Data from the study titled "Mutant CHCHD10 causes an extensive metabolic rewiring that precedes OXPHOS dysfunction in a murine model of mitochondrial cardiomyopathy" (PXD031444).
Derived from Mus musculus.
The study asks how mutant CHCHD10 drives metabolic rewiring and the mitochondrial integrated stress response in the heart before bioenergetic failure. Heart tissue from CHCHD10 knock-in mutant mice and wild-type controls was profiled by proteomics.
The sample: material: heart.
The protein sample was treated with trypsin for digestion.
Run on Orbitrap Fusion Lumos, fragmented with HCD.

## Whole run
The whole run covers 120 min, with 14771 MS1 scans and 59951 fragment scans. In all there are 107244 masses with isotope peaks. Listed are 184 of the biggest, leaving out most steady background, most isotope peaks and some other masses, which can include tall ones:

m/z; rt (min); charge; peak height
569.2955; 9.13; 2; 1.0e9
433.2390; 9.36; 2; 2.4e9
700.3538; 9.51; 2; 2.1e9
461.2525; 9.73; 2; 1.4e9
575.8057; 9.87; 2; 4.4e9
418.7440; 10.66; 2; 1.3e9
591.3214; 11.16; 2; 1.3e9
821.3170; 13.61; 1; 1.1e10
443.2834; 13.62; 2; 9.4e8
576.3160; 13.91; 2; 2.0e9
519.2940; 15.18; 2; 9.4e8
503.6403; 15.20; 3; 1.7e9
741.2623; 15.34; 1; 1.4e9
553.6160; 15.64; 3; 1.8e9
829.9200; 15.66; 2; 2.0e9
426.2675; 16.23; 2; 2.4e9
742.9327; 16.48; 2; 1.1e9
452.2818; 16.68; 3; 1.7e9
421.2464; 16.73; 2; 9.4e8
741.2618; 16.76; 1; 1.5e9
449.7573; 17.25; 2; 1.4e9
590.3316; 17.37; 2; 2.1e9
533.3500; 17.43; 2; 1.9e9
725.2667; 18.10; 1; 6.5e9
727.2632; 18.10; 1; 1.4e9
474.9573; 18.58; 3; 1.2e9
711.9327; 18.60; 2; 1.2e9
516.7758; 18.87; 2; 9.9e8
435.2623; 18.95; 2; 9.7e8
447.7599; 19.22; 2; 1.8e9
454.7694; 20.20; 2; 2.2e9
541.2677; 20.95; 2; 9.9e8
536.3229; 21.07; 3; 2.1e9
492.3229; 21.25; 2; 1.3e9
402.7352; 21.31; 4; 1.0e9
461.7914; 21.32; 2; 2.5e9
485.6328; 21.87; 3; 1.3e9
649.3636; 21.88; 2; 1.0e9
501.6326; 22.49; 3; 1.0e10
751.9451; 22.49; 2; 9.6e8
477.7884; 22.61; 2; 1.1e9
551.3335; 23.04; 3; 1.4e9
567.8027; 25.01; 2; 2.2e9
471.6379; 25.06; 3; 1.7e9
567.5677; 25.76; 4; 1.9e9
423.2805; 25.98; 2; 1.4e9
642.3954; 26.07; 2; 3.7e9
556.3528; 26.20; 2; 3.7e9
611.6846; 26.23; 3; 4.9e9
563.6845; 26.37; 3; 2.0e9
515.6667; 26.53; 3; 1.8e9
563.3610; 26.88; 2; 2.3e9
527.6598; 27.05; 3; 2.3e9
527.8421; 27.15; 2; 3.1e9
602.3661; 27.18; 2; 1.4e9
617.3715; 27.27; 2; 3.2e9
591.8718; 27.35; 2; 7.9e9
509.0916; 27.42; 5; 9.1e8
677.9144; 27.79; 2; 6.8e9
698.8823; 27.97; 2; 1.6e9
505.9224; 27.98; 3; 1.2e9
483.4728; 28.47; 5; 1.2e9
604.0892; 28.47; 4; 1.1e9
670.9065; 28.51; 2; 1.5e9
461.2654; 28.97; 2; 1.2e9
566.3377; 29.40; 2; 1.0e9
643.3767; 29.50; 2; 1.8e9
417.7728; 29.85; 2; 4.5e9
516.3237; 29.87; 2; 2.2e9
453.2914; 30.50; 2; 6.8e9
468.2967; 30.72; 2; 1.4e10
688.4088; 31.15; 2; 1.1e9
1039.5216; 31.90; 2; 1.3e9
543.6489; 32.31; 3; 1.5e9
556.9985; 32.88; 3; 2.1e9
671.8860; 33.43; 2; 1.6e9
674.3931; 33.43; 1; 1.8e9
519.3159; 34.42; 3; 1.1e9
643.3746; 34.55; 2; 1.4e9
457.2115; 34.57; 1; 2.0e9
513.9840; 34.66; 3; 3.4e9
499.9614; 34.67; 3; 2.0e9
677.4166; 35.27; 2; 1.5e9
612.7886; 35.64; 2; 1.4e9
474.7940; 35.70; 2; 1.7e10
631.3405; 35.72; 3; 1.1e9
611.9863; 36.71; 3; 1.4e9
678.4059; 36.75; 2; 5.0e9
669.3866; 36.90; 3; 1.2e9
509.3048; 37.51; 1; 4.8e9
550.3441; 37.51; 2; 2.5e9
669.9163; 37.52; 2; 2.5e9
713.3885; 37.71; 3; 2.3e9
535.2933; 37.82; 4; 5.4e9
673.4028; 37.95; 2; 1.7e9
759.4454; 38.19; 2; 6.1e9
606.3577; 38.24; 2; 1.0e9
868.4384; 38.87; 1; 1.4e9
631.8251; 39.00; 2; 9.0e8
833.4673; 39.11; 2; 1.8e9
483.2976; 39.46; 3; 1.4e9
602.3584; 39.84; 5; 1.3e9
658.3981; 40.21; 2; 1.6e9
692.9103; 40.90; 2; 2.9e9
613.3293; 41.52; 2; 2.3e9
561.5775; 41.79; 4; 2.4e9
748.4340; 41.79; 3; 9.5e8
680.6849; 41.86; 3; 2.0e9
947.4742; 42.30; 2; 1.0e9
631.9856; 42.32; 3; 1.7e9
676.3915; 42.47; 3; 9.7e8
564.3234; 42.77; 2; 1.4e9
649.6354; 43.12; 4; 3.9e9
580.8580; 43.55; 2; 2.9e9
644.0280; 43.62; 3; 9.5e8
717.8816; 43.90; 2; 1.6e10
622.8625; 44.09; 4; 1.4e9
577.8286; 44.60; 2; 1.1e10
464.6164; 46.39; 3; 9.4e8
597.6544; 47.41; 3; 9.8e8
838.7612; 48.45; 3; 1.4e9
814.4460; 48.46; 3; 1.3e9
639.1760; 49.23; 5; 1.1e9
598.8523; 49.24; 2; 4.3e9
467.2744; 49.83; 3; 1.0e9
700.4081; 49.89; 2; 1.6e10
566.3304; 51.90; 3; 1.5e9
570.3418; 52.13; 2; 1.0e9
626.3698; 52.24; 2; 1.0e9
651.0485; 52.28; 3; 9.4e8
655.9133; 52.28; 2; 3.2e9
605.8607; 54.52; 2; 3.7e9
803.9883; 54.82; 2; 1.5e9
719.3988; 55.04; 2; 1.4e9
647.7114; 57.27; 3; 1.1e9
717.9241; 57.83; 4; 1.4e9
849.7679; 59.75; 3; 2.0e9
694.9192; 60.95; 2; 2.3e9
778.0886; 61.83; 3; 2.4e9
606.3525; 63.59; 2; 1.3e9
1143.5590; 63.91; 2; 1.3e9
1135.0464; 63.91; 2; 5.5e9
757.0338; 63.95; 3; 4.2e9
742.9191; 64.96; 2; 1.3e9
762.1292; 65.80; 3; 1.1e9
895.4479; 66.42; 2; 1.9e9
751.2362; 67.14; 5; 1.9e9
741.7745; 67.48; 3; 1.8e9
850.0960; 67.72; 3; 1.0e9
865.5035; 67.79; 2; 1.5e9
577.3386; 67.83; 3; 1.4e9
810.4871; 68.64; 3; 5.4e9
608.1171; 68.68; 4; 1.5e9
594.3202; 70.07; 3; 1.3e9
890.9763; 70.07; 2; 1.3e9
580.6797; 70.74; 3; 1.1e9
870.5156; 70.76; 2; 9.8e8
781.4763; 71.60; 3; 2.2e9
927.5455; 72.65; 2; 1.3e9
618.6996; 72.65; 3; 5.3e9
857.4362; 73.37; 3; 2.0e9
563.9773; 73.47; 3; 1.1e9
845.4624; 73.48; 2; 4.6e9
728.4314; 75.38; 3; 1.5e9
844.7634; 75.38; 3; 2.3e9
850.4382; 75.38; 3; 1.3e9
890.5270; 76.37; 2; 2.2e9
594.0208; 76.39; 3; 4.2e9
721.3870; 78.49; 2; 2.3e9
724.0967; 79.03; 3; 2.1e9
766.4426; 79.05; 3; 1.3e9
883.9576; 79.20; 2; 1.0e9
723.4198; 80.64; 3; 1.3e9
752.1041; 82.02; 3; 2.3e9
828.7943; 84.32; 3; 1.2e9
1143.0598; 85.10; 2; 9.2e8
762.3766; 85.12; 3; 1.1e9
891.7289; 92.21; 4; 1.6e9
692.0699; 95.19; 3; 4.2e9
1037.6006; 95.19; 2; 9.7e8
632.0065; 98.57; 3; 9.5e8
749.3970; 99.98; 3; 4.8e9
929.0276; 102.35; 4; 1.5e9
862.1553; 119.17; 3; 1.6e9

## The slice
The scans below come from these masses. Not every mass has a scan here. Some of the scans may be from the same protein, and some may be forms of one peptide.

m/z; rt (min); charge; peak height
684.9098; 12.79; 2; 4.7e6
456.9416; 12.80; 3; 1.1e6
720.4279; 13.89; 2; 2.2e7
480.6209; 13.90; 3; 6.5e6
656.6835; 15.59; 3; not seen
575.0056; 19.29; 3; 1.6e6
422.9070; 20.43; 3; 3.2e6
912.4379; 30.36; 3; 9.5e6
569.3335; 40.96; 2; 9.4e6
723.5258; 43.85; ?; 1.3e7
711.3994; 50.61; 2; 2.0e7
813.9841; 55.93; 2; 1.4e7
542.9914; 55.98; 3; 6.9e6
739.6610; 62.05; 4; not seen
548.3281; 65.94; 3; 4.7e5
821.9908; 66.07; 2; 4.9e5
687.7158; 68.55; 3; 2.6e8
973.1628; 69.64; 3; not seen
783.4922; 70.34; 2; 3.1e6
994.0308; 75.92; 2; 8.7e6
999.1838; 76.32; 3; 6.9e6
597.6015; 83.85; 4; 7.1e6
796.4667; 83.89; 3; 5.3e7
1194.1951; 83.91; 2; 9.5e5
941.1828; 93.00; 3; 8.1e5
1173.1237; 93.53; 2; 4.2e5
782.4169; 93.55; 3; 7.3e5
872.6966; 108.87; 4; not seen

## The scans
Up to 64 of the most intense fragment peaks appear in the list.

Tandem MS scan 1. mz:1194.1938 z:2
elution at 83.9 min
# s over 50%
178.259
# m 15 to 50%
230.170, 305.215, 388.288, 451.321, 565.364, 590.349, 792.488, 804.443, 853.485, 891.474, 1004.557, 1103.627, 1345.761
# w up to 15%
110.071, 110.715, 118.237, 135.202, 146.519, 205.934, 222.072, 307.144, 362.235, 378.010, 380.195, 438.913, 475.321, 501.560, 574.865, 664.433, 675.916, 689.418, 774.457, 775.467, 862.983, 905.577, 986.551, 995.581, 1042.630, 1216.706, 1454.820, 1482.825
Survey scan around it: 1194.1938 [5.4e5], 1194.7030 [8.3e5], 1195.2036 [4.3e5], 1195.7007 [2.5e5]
Sequences that fit:
- (tmtpro)-GLDVDSLVIEHIQVNK(tmtpro), probability 99%
Source protein: Large ribosomal subunit protein uL22 (Rpl17, Q9CPR4)
Assignments:
y1 +K(tmtpro)	451.321
y2 +N	565.364
y3 +V	664.433
y4 +Q	792.488
y5 +I	905.577
y6 +H	1042.630
b1 +(tmtpro)-G	362.235
b2 +L	475.321
b3 +D	590.349
b4 +V	689.418
b5 +D	804.443
b6 +S	891.474
b7 +L	1004.557
b8 +V	1103.627
b9 +I	1216.706
b10 +E	1345.761
b11 +H	1482.825
y4-NH3	775.467
b7-H2O	986.551
b13-H2O++	853.485
a11	1454.820
int IEH	380.195
Imm-H	110.071
tag ion	305.215

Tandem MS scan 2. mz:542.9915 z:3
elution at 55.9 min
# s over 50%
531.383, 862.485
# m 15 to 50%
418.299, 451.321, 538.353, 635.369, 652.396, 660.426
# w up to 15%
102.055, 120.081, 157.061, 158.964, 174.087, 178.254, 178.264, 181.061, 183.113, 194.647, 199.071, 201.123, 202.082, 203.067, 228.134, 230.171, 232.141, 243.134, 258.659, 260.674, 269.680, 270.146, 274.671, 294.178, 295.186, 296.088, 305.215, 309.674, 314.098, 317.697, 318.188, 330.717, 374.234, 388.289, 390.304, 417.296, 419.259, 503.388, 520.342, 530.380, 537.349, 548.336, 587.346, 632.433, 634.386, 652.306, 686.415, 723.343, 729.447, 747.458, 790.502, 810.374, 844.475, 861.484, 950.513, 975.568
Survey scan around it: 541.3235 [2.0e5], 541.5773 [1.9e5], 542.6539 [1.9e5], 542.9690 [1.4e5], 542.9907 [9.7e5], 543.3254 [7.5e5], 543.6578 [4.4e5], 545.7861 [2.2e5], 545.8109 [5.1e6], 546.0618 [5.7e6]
Sequences that fit:
- (tmtpro)-LIESDLNSK(tmtpro), probability 99%
Source protein: Protein phosphatase 1 regulatory subunit 12B (Ppp1r12b, Q8BG95)
Assignments:
y1 +K(tmtpro)	451.321
y2 +S	538.353
y2++	269.680
y3 +N	652.396
b1 +(tmtpro)-L	418.299
b2 +I	531.383
b3 +E	660.426
b4 +S	747.458
b5 +D	862.485
b6 +L	975.568
y2-H2O	520.342
y2-H2O++	260.674
y3-H2O	634.386
y3-NH3	635.369
y3-H2O++	317.697
y3-NH3++	318.188
y4-H2O++	374.234
y6-NH3	950.513
b4-H2O	729.447
b5-H2O	844.475
a1	390.304
a2	503.388
a3	632.433
int NS-CO	174.087
int NS	202.082
int SD	203.067
int LN	228.134
int IE	243.134
Imm-E	102.055
tag ion	305.215

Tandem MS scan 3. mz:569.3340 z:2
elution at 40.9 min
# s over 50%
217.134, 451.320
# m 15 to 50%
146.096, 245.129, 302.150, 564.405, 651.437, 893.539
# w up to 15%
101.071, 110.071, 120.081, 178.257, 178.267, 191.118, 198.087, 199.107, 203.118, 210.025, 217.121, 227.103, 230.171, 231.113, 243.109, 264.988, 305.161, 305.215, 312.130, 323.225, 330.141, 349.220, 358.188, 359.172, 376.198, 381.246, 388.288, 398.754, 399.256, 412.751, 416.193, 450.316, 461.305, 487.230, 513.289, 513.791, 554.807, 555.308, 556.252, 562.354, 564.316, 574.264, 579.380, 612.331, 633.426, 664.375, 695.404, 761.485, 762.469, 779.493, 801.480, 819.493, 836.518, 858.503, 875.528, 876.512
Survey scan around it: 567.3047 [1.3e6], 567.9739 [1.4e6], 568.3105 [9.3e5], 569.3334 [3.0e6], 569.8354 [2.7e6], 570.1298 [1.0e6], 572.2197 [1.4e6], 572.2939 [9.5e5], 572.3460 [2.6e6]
Sequences that fit: no peptide assigned

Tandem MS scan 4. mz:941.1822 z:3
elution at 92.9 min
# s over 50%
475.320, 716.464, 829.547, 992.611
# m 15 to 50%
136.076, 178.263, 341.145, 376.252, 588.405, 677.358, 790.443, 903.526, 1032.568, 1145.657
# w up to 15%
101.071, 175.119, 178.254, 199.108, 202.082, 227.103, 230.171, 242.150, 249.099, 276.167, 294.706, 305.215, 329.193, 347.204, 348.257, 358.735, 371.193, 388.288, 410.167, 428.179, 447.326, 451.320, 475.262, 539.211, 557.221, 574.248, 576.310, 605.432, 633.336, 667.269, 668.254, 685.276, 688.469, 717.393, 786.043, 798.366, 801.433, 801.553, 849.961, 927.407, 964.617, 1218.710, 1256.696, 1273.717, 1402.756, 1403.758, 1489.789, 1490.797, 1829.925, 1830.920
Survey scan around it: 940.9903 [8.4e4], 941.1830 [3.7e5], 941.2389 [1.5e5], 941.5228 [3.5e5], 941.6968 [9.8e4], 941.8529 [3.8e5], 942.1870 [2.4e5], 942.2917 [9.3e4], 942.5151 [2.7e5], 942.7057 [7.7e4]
Sequences that fit:
- (tmtpro)-AVLQLYPENSEQLELITTQATR, probability 99%
Source protein: 18S rRNA (guanine-N(7))-methyltransferase (Bud23, Q9CY21)
Assignments:
y1 +R	175.119
y2 +T	276.167
y3 +A	347.204
y4 +Q	475.262
y5 +T	576.310
y6 +T	677.358
y7 +I	790.443
y8 +L	903.526
y9 +E	1032.568
y10 +L	1145.657
y11 +Q	1273.717
y12 +E	1402.756
y13 +S	1489.789
y16 +PEN	1829.925
b1 +(tmtpro)-A	376.252
b2 +V	475.320
b3 +L	588.405
b4 +Q	716.464
b5 +L	829.547
b6 +Y	992.611
b8 +PE	1218.710
y3-H2O	329.193
y11-NH3	1256.696
a1	348.257
a2	447.326
a4	688.469
a5	801.553
a6	964.617
int PE-CO	199.108
int NS	202.082
int PE	227.103
int LQ	242.150
int PEN	341.145
int EQL	371.193
int PENS	428.179
int PENSE	557.221
int PENSEQ	685.276
Imm-Q	101.071
Imm-Y	136.076
tag ion	305.215
y12 13C	1403.758
y13 13C	1490.797
y16 13C	1830.920

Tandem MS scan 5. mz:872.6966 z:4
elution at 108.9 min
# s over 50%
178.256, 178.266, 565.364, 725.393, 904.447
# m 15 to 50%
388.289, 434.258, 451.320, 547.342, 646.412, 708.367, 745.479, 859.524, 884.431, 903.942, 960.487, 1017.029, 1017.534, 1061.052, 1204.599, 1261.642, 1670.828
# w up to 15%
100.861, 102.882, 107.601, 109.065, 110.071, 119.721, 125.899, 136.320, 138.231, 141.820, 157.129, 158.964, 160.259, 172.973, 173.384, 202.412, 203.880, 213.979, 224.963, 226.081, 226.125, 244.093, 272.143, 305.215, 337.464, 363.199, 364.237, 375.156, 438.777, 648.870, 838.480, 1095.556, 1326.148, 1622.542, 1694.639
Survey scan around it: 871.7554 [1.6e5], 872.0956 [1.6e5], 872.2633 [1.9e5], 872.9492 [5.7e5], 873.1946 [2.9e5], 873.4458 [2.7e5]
Sequences that fit:
- (tmtpro)-ELVVNC(cam)C(cam)TEFIHLISSEANEIC(cam)NK(tmtpro), probability 99%
Source protein: Protein Dr1 (Dr1, Q91WV0)
Assignments:
y1 +K(tmtpro)	451.320
y2 +N	565.364
y3 +C(cam)	725.393
y3++	363.199
y4 +I	838.480
b1 +(tmtpro)-E	434.258
b2 +L	547.342
b3 +V	646.412
b4 +V	745.479
b5 +N	859.524
b12++	903.942
b13++ +L	960.487
b14++ +I	1017.029
y3-NH3	708.367
b16-NH3++	1095.556
int NE-H2O	226.081
int NE	244.093
int IHL	364.237
Imm-H	110.071
tag ion	305.215
b12++ 13C	904.447
b14++ 13C	1017.534

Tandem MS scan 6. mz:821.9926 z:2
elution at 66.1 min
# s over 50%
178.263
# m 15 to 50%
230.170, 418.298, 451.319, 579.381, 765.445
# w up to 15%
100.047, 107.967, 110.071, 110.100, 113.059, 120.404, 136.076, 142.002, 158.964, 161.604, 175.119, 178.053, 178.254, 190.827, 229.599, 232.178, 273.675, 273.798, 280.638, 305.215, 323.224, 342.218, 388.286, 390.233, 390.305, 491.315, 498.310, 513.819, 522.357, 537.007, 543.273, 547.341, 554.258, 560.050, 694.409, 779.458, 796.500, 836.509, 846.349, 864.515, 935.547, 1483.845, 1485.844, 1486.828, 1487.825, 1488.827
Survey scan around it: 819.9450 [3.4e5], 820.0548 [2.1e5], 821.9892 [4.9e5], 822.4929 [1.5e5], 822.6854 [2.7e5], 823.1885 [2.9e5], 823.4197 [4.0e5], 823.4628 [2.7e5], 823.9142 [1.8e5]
Sequences that fit:
- (tmtpro)-IEFAVAEGAK(tmtpro), probability 90%
Source protein: Serine/threonine-protein kinase N2 (Pkn2, Q8BWW9)
Assignments:
y1 +K(tmtpro)	451.319
y2 +A	522.357
y3 +G	579.381
y5 +AE	779.458
y5++	390.233
b1 +(tmtpro)-I	418.298
b2 +E	547.341
b3 +F	694.409
b4 +A	765.445
b5 +V	864.515
b6 +A	935.547
a1	390.305
tag ion	305.215

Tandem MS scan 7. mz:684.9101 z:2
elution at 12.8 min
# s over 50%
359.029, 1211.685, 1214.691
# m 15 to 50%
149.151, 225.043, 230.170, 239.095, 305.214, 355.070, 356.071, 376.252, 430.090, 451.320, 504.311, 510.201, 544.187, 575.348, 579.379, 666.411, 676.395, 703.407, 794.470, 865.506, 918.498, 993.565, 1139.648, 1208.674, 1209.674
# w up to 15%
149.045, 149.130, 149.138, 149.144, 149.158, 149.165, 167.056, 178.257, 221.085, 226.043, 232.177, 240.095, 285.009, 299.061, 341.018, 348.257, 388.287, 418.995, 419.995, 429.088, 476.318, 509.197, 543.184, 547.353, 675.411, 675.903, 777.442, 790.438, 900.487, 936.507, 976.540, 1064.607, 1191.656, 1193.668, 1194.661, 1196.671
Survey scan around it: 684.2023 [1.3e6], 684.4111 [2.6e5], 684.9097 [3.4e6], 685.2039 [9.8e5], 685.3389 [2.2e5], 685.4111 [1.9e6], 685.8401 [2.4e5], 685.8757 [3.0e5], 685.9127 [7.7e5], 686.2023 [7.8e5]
Sequences that fit:
- (tmtpro)-AQAQSQK(tmtpro), probability 99%
Source protein: Large ribosomal subunit protein eL34 (Rpl34, Q9D1R9) (or a close relative)
Assignments:
y1 +K(tmtpro)	451.320
y2 +Q	579.379
y3 +S	666.411
y4 +Q	794.470
y5 +A	865.506
y6 +Q	993.565
b1 +(tmtpro)-A	376.252
b2 +Q	504.311
b3 +A	575.348
b4 +Q	703.407
b5 +S	790.438
b6 +Q	918.498
y4-NH3	777.442
y6-NH3	976.540
b6-H2O	900.487
a1	348.257
a2	476.318
a3	547.353
a4	675.411
parent-H2O++	675.903
parent-NH3++	676.395
tag ion	305.214

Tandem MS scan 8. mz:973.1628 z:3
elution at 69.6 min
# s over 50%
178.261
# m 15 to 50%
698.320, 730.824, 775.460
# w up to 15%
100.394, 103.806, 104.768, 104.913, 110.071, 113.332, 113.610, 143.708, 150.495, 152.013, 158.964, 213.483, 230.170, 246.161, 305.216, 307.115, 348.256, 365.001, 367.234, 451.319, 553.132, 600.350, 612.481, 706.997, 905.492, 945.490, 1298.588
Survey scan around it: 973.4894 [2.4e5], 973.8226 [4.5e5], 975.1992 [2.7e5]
Sequences that fit: no peptide assigned

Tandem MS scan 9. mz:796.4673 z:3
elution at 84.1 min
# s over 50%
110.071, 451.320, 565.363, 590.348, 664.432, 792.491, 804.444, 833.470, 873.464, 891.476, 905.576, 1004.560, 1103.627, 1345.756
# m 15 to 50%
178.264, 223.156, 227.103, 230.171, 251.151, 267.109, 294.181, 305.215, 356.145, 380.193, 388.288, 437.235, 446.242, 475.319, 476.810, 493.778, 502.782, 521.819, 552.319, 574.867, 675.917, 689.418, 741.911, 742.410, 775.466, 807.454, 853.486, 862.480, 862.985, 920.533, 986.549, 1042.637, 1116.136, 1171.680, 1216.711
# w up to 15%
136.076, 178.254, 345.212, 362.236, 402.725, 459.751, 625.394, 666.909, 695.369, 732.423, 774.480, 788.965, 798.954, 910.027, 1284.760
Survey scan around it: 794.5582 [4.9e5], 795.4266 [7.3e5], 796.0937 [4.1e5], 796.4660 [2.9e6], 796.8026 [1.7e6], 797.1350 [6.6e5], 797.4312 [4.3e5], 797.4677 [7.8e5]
The same neutral mass as scan 1, at another charge and at about the same time. Shared peaks include scan 1's b9, b10, y1, y2, y3, y4, y5 and y6.
Sequences that fit:
- (tmtpro)-GLDVDSLVIEHIQVNK(tmtpro), probability 99%
Source protein: Large ribosomal subunit protein uL22 (Rpl17, Q9CPR4)
Assignments:
y1 +K(tmtpro)	451.320
y2 +N	565.363
y3 +V	664.432
y4 +Q	792.491
y5 +I	905.576
y6 +H	1042.637
y6++	521.819
y7 +E	1171.680
y8 +I	1284.760
b1 +(tmtpro)-G	362.236
b2 +L	475.319
b3 +D	590.348
b4 +V	689.418
b5 +D	804.444
b6 +S	891.476
b7 +L	1004.560
b8 +V	1103.627
b9 +I	1216.711
b10 +E	1345.756
b11++ +H	741.911
b13++ +IQ	862.480
y4-H2O	774.480
y4-NH3	775.466
b6-H2O	873.464
b7-H2O	986.549
int HI-CO	223.156
int HI	251.151
int EH	267.109
int IEH	380.193
Imm-H	110.071
tag ion	305.215
b11++ 13C	742.410
b13++ 13C	862.985

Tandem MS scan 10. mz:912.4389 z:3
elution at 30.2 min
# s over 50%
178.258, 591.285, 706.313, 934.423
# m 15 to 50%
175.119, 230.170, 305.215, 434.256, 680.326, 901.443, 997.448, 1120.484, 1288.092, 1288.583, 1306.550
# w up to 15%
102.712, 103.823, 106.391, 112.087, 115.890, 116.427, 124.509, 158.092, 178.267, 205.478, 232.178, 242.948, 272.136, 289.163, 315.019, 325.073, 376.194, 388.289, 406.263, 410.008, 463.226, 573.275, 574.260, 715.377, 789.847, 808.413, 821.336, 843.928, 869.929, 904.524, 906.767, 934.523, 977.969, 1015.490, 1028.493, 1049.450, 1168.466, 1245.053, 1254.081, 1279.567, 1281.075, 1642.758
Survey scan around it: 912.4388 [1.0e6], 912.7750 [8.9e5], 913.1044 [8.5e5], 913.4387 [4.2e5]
Sequences that fit:
- (tmtpro)-EMDTSEK(tmtpro)GEADLDDQSSNR, probability 99%
Source protein: Protein phosphatase 1 regulatory subunit 12B (Ppp1r12b, Q8BG95)
Assignments:
y1 +R	175.119
y2 +N	289.163
y3 +S	376.194
y4 +S	463.226
y5 +Q	591.285
y6 +D	706.313
y7 +D	821.336
y8 +L	934.423
y9 +D	1049.450
y10 +A	1120.484
y12 +GE	1306.550
y13++ +K(tmtpro)	869.929
y15++ +SE	977.969
y16++ +T	1028.493
b1 +(tmtpro)-E	434.256
b3 +MD	680.326
b6 +TSE	997.448
b7++ +K(tmtpro)	715.377
b9++ +GE	808.413
b10++ +A	843.928
b11++ +D	901.443
b13++ +LD	1015.490
y1-NH3	158.092
y2-NH3	272.136
y5-H2O	573.275
y5-NH3	574.260
a1	406.263
parent-NH3+++	906.767
Imm-R-NH3	112.087
tag ion	305.215

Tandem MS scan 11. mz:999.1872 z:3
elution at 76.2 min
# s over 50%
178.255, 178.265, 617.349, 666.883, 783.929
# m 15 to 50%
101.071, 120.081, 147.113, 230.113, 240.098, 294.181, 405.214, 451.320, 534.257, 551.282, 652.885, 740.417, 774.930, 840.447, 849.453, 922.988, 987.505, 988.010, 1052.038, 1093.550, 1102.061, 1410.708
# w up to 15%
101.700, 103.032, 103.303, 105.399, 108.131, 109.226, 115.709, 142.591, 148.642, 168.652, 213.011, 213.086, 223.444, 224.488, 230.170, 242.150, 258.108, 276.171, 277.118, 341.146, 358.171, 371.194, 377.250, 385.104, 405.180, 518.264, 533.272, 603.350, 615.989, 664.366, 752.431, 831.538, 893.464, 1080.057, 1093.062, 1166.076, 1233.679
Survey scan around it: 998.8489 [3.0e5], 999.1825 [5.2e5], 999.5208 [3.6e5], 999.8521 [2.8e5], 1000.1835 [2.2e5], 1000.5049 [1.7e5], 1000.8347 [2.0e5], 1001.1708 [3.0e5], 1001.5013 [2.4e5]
Sequences that fit: unidentified

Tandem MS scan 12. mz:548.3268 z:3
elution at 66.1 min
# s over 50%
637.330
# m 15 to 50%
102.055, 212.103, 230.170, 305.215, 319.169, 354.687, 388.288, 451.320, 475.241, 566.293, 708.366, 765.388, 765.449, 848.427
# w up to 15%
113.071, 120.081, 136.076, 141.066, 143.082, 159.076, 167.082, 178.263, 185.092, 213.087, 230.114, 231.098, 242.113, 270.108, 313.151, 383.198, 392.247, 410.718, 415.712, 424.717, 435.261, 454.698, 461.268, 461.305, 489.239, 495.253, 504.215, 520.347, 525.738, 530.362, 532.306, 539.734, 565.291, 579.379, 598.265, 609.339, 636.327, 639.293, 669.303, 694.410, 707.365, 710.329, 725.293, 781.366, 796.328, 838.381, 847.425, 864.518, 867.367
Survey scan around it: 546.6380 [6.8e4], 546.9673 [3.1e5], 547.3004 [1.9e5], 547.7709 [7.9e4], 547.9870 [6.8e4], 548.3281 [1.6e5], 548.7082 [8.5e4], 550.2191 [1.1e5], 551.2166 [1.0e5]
The same neutral mass as scan 6, in a different charge state and at about the same time. The peaks in common include that scan's b3, b4, b5, y1 and y3.
Sequences that fit:
- (tmtpro)-IEFAVAEGAK(tmtpro), probability 90%
Source protein: Serine/threonine-protein kinase N2 (Pkn2, Q8BWW9)
Assignments:
y1 +K(tmtpro)	451.320
y3 +GA	579.379
b3 +(tmtpro)-IEF	694.410
b4 +A	765.449
b5 +V	864.518
Imm-E	102.055
Imm-F	120.081
tag ion	305.215

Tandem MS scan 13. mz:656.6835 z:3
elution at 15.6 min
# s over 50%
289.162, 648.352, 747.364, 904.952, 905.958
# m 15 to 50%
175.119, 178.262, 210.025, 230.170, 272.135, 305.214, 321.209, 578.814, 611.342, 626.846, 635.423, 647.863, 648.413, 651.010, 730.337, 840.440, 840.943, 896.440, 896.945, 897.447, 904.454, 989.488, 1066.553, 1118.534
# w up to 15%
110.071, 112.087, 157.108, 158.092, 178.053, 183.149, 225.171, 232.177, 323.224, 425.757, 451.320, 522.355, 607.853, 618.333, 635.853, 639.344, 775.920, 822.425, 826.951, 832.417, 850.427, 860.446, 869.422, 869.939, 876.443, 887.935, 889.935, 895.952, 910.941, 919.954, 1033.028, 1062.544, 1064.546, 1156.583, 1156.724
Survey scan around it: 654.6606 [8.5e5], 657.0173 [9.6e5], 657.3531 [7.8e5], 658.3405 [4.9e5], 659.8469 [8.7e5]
Sequences that fit:
- RLSSTSDIEEK(tmtpro)ENR, probability 99%
Source protein: Protein phosphatase 1 regulatory subunit 12B (Ppp1r12b, Q8BG95)
Assignments:
y1 +R	175.119
y2 +N	289.162
y4++ +K(tmtpro)E	425.757
y7++ +IEE	611.342
b7	747.364
b8 +I	860.446
b9 +E	989.488
b10 +E	1118.534
b11++ +K(tmtpro)	775.920
b12++ +E	840.440
y1-H2O	157.108
y1-NH3	158.092
y2-NH3	272.135
b7-NH3	730.337
parent-NH3+++	651.010
Imm-R-NH3	112.087
tag ion	305.214
b12++ 13C	840.943

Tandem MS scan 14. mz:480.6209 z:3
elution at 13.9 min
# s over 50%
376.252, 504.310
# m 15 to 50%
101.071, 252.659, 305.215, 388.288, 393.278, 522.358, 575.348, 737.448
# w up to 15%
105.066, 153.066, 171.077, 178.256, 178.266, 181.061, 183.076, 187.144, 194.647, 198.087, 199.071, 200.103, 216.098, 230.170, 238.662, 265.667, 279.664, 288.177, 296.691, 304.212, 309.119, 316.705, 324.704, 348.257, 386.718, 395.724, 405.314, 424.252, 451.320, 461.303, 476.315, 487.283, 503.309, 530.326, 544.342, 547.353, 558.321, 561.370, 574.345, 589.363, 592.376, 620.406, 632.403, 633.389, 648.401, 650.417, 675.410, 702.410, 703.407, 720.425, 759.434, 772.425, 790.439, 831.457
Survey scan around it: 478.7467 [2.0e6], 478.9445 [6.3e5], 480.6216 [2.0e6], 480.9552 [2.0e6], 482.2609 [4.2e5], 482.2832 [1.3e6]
Relative to scan 7, the neutral mass is about 71.04 Da heavier. Recurring here: scan 7's b1, b2, b3, b4 and b5. Shifted by that mass: scan 7's y1 to 522.358 (y2 here), y2 to 650.417 (y3 here), y3 to 737.448 (y4 here).
Sequences that fit:
- (tmtpro)-AQAQSQK(tmtpro)A, probability 99%
Source protein: Large ribosomal subunit protein eL34 (Rpl34, Q9D1R9) (or a close relative)
Assignments:
y2 +K(tmtpro)A	522.358
y3 +Q	650.417
y4 +S	737.448
b1 +(tmtpro)-A	376.252
b2 +Q	504.310
b3 +A	575.348
b4 +Q	703.407
b5 +S	790.439
y3-H2O	632.403
y3-NH3	633.389
y4-NH3	720.425
y5-H2O++	424.252
b2-NH3	487.283
b3-NH3	558.321
b5-H2O	772.425
a1	348.257
a2	476.315
a3	547.353
a4	675.410
int QS-H2O	198.087
int QA	200.103
int QS	216.098
int QK(tmtpro)	561.370
int SQK(tmtpro)	648.401
Imm-Q	101.071
tag ion	305.215

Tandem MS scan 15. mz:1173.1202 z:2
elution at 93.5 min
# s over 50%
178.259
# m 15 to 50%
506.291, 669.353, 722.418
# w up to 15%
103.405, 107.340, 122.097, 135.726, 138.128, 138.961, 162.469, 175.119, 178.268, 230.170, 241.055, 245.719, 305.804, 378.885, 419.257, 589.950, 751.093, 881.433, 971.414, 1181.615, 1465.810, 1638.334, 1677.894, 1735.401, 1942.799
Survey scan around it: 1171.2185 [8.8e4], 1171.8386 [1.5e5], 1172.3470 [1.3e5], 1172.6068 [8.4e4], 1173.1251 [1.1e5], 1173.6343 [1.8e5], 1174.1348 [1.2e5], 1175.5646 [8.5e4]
Sequences that fit:
- (tmtpro)-NSYPDLAVGSLSDSVTIFR, probability 90%
Source protein: Integrin alpha-6 (Itga6, Q61739)
Assignments:
y1 +R	175.119
y6	722.418
y11	1181.615
b1 +(tmtpro)-N	419.257
b2 +S	506.291
b3 +Y	669.353
b5 +PD	881.433

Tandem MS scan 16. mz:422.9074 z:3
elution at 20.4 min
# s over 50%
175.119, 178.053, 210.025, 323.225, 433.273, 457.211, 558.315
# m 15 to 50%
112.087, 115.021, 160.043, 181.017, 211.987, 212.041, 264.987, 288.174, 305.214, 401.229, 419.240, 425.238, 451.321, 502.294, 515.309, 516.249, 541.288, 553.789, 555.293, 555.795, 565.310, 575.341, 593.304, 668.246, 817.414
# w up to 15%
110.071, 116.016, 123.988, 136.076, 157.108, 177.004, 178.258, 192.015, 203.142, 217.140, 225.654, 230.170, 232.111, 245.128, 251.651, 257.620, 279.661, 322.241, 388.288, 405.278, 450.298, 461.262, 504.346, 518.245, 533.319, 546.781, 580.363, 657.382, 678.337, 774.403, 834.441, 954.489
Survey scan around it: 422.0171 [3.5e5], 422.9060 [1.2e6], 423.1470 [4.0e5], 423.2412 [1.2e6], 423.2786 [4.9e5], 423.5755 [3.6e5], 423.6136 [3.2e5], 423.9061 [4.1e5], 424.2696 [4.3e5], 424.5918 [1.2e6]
Sequences that fit:
- (tmtpro)-QC(cam)VPFRR, probability 95%
Source protein: Large ribosomal subunit protein uL22 (Rpl17, Q9CPR4)
Assignments:
y1 +R	175.119
y4 +PFR	575.341
y4++	288.174
y6 +C(cam)V	834.441
b1 +(tmtpro)-Q	433.273
b2 +C(cam)	593.304
y1-H2O	157.108
y3-NH3	461.262
y4-NH3	558.315
y4-NH3++	279.661
y5-NH3	657.382
y6-NH3	817.414
a1	405.278
a2	565.310
int PFR	401.229
Imm-R-NH3	112.087
tag ion	305.214

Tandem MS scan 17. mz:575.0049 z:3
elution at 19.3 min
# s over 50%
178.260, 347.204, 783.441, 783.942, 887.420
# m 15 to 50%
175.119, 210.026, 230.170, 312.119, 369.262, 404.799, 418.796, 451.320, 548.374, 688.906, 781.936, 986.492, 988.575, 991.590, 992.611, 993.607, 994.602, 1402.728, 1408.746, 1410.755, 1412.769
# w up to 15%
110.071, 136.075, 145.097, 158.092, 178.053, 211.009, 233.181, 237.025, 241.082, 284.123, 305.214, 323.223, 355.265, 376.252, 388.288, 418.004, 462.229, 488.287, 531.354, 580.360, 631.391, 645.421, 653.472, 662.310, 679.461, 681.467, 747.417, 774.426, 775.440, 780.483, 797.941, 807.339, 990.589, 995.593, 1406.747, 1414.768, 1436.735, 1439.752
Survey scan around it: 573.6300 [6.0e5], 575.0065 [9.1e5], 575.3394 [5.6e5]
Sequences that fit:
- (tmtpro)-K(tmtpro)VPQAEDTAR, probability 99%
Source protein: MAD2L1-binding protein (Mad2l1bp, Q9DCX1)
Assignments:
y1 +R	175.119
y3 +TA	347.204
y4 +D	462.229
y6 +AE	662.310
y8 +PQ	887.420
y9 +V	986.492
b1++ +(tmtpro)-K(tmtpro)	369.262
b2++ +V	418.796
b4++ +PQ	531.354
b6++ +AE	631.391
b7++ +D	688.906
y1-NH3	158.092
tag ion	305.214

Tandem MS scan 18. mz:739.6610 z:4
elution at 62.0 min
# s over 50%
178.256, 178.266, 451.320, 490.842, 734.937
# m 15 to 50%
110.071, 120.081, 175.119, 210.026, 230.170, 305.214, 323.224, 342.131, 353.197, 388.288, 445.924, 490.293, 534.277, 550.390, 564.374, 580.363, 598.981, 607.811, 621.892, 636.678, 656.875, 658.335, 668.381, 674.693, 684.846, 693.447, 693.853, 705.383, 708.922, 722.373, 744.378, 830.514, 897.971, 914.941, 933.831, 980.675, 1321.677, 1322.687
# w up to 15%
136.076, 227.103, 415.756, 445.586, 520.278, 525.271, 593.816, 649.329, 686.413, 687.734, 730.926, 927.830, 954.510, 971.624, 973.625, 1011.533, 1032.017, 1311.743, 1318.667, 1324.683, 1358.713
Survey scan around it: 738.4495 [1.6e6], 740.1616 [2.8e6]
Sequences that fit:
- (tmtpro)-REDGGFTFTATPEDFPK(tmtpro)K(tmtpro), probability 99%
Source protein: Transducin beta-like protein 2 (Tbl2, Q9R099)
Assignments:
y1 +K(tmtpro)	451.320
y3 +PK(tmtpro)	980.675
y3++	490.842
y4++ +F	564.374
y5++ +D	621.892
y6++ +E	686.413
y7++ +P	734.937
y7+++	490.293
b3 +(tmtpro)-RED	705.383
b3++	353.197
b7++	534.277
b8++ +F	607.811
b9++ +T	658.335
b10++ +A	693.853
b11++ +T	744.378
b14++ +PED	914.941
b7-H2O++	525.271
b9-H2O++	649.329
b10-H2O++	684.846
int PE	227.103
int PED	342.131
Imm-F	120.081
tag ion	305.214

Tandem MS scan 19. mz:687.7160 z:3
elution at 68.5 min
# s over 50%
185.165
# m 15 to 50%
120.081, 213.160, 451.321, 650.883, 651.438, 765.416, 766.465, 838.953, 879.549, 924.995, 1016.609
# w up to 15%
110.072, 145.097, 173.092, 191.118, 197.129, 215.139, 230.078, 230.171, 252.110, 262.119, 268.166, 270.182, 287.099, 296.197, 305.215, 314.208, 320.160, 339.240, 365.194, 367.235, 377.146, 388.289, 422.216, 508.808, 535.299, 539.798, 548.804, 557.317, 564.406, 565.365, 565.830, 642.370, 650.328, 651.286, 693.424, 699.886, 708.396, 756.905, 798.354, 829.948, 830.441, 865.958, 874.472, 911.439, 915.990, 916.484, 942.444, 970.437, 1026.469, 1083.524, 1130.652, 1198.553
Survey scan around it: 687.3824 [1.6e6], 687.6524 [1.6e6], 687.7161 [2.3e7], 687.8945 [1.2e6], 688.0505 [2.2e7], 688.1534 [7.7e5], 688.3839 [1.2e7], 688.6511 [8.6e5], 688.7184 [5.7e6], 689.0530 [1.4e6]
Sequences that fit: no reliable match

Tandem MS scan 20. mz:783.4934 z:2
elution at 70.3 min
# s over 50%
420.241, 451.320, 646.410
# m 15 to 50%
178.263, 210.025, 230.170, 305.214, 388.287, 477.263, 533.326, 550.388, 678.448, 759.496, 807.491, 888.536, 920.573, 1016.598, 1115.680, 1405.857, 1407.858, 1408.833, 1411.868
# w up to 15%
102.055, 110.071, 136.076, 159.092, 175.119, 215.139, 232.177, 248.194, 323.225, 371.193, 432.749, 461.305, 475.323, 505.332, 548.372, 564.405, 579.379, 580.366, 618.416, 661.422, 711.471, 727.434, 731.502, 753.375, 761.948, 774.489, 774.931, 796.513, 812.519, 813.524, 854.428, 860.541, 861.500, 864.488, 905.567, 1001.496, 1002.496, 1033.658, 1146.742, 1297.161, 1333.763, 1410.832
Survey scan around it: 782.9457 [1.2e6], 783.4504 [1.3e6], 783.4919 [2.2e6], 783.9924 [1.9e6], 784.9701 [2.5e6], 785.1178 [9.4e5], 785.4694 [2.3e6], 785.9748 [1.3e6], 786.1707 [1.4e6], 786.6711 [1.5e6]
Sequences that fit:
- (tmtpro)-DLLLEQVK(tmtpro), probability 99%
Source protein: Protein phosphatase 1 regulatory subunit 12B (Ppp1r12b, Q8BG95)
Assignments:
y1 +K(tmtpro)	451.320
y2 +V	550.388
y3 +Q	678.448
y4 +E	807.491
y5 +L	920.573
y6 +L	1033.658
y7 +L	1146.742
b1 +(tmtpro)-D	420.241
b2 +L	533.326
b3 +L	646.410
b4 +L	759.496
b5 +E	888.536
b6 +Q	1016.598
y3-NH3	661.422
a2	505.332
a3	618.416
a4	731.502
a5	860.541
parent-H2O++	774.489
int LEQ	371.193
Imm-E	102.055
tag ion	305.214
Probable co-eluting peptide: (tmtpro)-GDFETFIK(tmtpro), charge 2, m/z 782.95; its peaks: b2 477.263, y2 564.405, y3 711.471, b4 753.375, y4 812.519, b6 1001.496

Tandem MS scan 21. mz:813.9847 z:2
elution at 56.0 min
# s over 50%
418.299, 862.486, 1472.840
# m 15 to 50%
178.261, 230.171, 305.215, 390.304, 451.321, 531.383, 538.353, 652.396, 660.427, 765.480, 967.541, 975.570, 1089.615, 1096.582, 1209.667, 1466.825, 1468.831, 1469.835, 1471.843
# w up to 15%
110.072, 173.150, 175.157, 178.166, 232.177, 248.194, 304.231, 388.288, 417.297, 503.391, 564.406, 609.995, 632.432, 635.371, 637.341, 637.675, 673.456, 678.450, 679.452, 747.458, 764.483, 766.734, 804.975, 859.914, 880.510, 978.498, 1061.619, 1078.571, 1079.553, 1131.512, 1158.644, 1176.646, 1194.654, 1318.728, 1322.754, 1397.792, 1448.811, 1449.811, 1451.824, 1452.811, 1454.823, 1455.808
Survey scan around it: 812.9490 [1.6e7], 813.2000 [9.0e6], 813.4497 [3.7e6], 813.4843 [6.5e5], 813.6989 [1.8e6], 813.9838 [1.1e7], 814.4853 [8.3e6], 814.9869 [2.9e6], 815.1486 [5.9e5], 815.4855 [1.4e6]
The same neutral mass as scan 2, in a different charge state and at about the same time. Recurring here: that scan's b2, b3, b4, b5, b6, y1, y2 and y3.
Sequences that fit:
- (tmtpro)-LIESDLNSK(tmtpro), probability 99%
Source protein: Protein phosphatase 1 regulatory subunit 12B (Ppp1r12b, Q8BG95)
Assignments:
y1 +K(tmtpro)	451.321
y2 +S	538.353
y3 +N	652.396
y4 +L	765.480
y5 +D	880.510
y6 +S	967.541
y7 +E	1096.582
y8 +I	1209.667
b1 +(tmtpro)-L	418.299
b2 +I	531.383
b3 +E	660.427
b4 +S	747.458
b5 +D	862.486
b6 +L	975.570
b7 +N	1089.615
b8 +S	1176.646
y3-NH3	635.371
y7-H2O	1078.571
y7-NH3	1079.553
b8-H2O	1158.644
a1	390.304
a2	503.391
a3	632.432
a7	1061.619
parent-H2O++	804.975
tag ion	305.215

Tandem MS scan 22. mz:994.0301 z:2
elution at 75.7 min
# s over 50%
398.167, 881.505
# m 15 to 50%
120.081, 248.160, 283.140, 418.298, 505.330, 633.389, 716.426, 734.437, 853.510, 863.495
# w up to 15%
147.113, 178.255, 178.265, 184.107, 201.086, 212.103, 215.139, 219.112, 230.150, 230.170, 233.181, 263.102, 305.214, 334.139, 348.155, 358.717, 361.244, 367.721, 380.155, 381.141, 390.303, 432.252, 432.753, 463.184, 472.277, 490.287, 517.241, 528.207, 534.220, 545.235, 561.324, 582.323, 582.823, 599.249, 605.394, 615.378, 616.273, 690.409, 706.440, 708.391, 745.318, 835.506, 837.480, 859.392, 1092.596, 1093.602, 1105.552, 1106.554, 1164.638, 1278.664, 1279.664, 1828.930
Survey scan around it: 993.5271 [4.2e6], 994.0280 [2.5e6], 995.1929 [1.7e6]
Sequences that fit: none found

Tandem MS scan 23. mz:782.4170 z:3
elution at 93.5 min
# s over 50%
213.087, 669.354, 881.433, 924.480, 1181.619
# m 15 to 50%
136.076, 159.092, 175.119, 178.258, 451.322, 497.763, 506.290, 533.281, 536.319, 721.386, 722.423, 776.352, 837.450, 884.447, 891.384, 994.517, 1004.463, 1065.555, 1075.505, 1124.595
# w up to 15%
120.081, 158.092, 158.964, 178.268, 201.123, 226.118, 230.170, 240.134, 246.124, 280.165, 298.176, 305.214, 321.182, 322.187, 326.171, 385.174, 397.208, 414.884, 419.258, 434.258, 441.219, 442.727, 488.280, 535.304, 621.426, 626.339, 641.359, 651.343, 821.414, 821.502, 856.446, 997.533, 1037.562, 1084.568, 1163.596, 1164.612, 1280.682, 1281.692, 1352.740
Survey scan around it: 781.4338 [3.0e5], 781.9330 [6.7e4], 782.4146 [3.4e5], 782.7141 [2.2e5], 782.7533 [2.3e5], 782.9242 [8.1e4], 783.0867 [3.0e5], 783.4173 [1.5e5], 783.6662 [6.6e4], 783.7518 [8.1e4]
The same neutral mass as scan 15, at another charge and at about the same time. Shared peaks include that scan's b1, b2, b3, b5, y1, y6 and y11.
Sequences that fit:
- (tmtpro)-NSYPDLAVGSLSDSVTIFR, probability 99%
Source protein: Integrin alpha-6 (Itga6, Q61739)
Assignments:
y1 +R	175.119
y2 +F	322.187
y4 +TI	536.319
y6 +SV	722.423
y7 +D	837.450
y8 +S	924.480
y9 +L	1037.562
y10 +S	1124.595
y11 +G	1181.619
y12 +V	1280.682
b1 +(tmtpro)-N	419.258
b2 +S	506.290
b3 +Y	669.354
b5 +PD	881.433
b6 +L	994.517
b7 +A	1065.555
y1-NH3	158.092
y11-H2O	1163.596
b2-H2O	488.280
b3-H2O	651.343
a3	641.359
int SL	201.123
int PD	213.087
int PDL	326.171
int PDLA	397.208
Imm-F	120.081
Imm-Y	136.076
tag ion	305.214
y12 13C	1281.692

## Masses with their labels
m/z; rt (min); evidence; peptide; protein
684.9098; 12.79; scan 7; (tmtpro)-AQAQSQK(tmtpro); Rpl34 (or a close relative)
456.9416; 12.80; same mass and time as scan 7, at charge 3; (tmtpro)-AQAQSQK(tmtpro); Rpl34 (or a close relative)
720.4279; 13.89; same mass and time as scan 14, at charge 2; (tmtpro)-AQAQSQK(tmtpro)A; Rpl34 (or a close relative)
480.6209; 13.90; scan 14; (tmtpro)-AQAQSQK(tmtpro)A; Rpl34 (or a close relative)
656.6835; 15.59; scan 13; RLSSTSDIEEK(tmtpro)ENR; Ppp1r12b
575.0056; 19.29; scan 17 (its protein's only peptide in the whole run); (tmtpro)-K(tmtpro)VPQAEDTAR; Mad2l1bp (rests on one peptide)
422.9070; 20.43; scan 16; (tmtpro)-QC(cam)VPFRR; Rpl17
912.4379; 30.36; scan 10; (tmtpro)-EMDTSEK(tmtpro)GEADLDDQSSNR; Ppp1r12b
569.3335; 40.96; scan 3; no label; -
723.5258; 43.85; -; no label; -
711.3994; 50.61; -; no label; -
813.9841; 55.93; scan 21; (tmtpro)-LIESDLNSK(tmtpro); Ppp1r12b
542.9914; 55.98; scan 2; (tmtpro)-LIESDLNSK(tmtpro); Ppp1r12b
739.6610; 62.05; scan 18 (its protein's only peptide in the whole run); (tmtpro)-REDGGFTFTATPEDFPK(tmtpro)K(tmtpro); Tbl2 (rests on one peptide)
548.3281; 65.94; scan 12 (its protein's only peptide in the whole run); (tmtpro)-IEFAVAEGAK(tmtpro); Pkn2 (rests on one peptide)
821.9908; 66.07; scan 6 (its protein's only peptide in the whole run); (tmtpro)-IEFAVAEGAK(tmtpro); Pkn2 (rests on one peptide)
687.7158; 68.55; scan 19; no label; -
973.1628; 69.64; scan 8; no label; -
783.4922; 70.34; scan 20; (tmtpro)-DLLLEQVK(tmtpro); Ppp1r12b
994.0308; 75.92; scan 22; no label; -
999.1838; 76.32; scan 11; no label; -
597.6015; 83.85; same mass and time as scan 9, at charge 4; (tmtpro)-GLDVDSLVIEHIQVNK(tmtpro); Rpl17
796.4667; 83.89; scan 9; (tmtpro)-GLDVDSLVIEHIQVNK(tmtpro); Rpl17
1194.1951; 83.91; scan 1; (tmtpro)-GLDVDSLVIEHIQVNK(tmtpro); Rpl17
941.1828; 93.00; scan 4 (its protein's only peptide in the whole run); (tmtpro)-AVLQLYPENSEQLELITTQATR; Bud23 (rests on one peptide)
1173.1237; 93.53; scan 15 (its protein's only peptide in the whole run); (tmtpro)-NSYPDLAVGSLSDSVTIFR; Itga6 (rests on one peptide)
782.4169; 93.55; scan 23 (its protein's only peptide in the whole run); (tmtpro)-NSYPDLAVGSLSDSVTIFR; Itga6 (rests on one peptide)
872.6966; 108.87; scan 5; (tmtpro)-ELVVNC(cam)C(cam)TEFIHLISSEANEIC(cam)NK(tmtpro); Dr1

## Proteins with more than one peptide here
- Scans 1, 9 and 16: 2 peptides of Large ribosomal subunit protein uL22 (Rpl17, Q9CPR4). These scans cover residues 56-62 and 106-121 of its 184 residues.
- Scans 2, 10, 13, 20 and 21: 4 peptides of Protein phosphatase 1 regulatory subunit 12B (Ppp1r12b, Q8BG95). These scans cover residues 171-178, 318-326, 500-513 and 768-786 of its 976 residues.
- Scans 7 and 14: 2 peptides of Large ribosomal subunit protein eL34 (Rpl34, Q9D1R9). These scans cover residues 109-116 of its 117 residues. Each could also come from a close relative.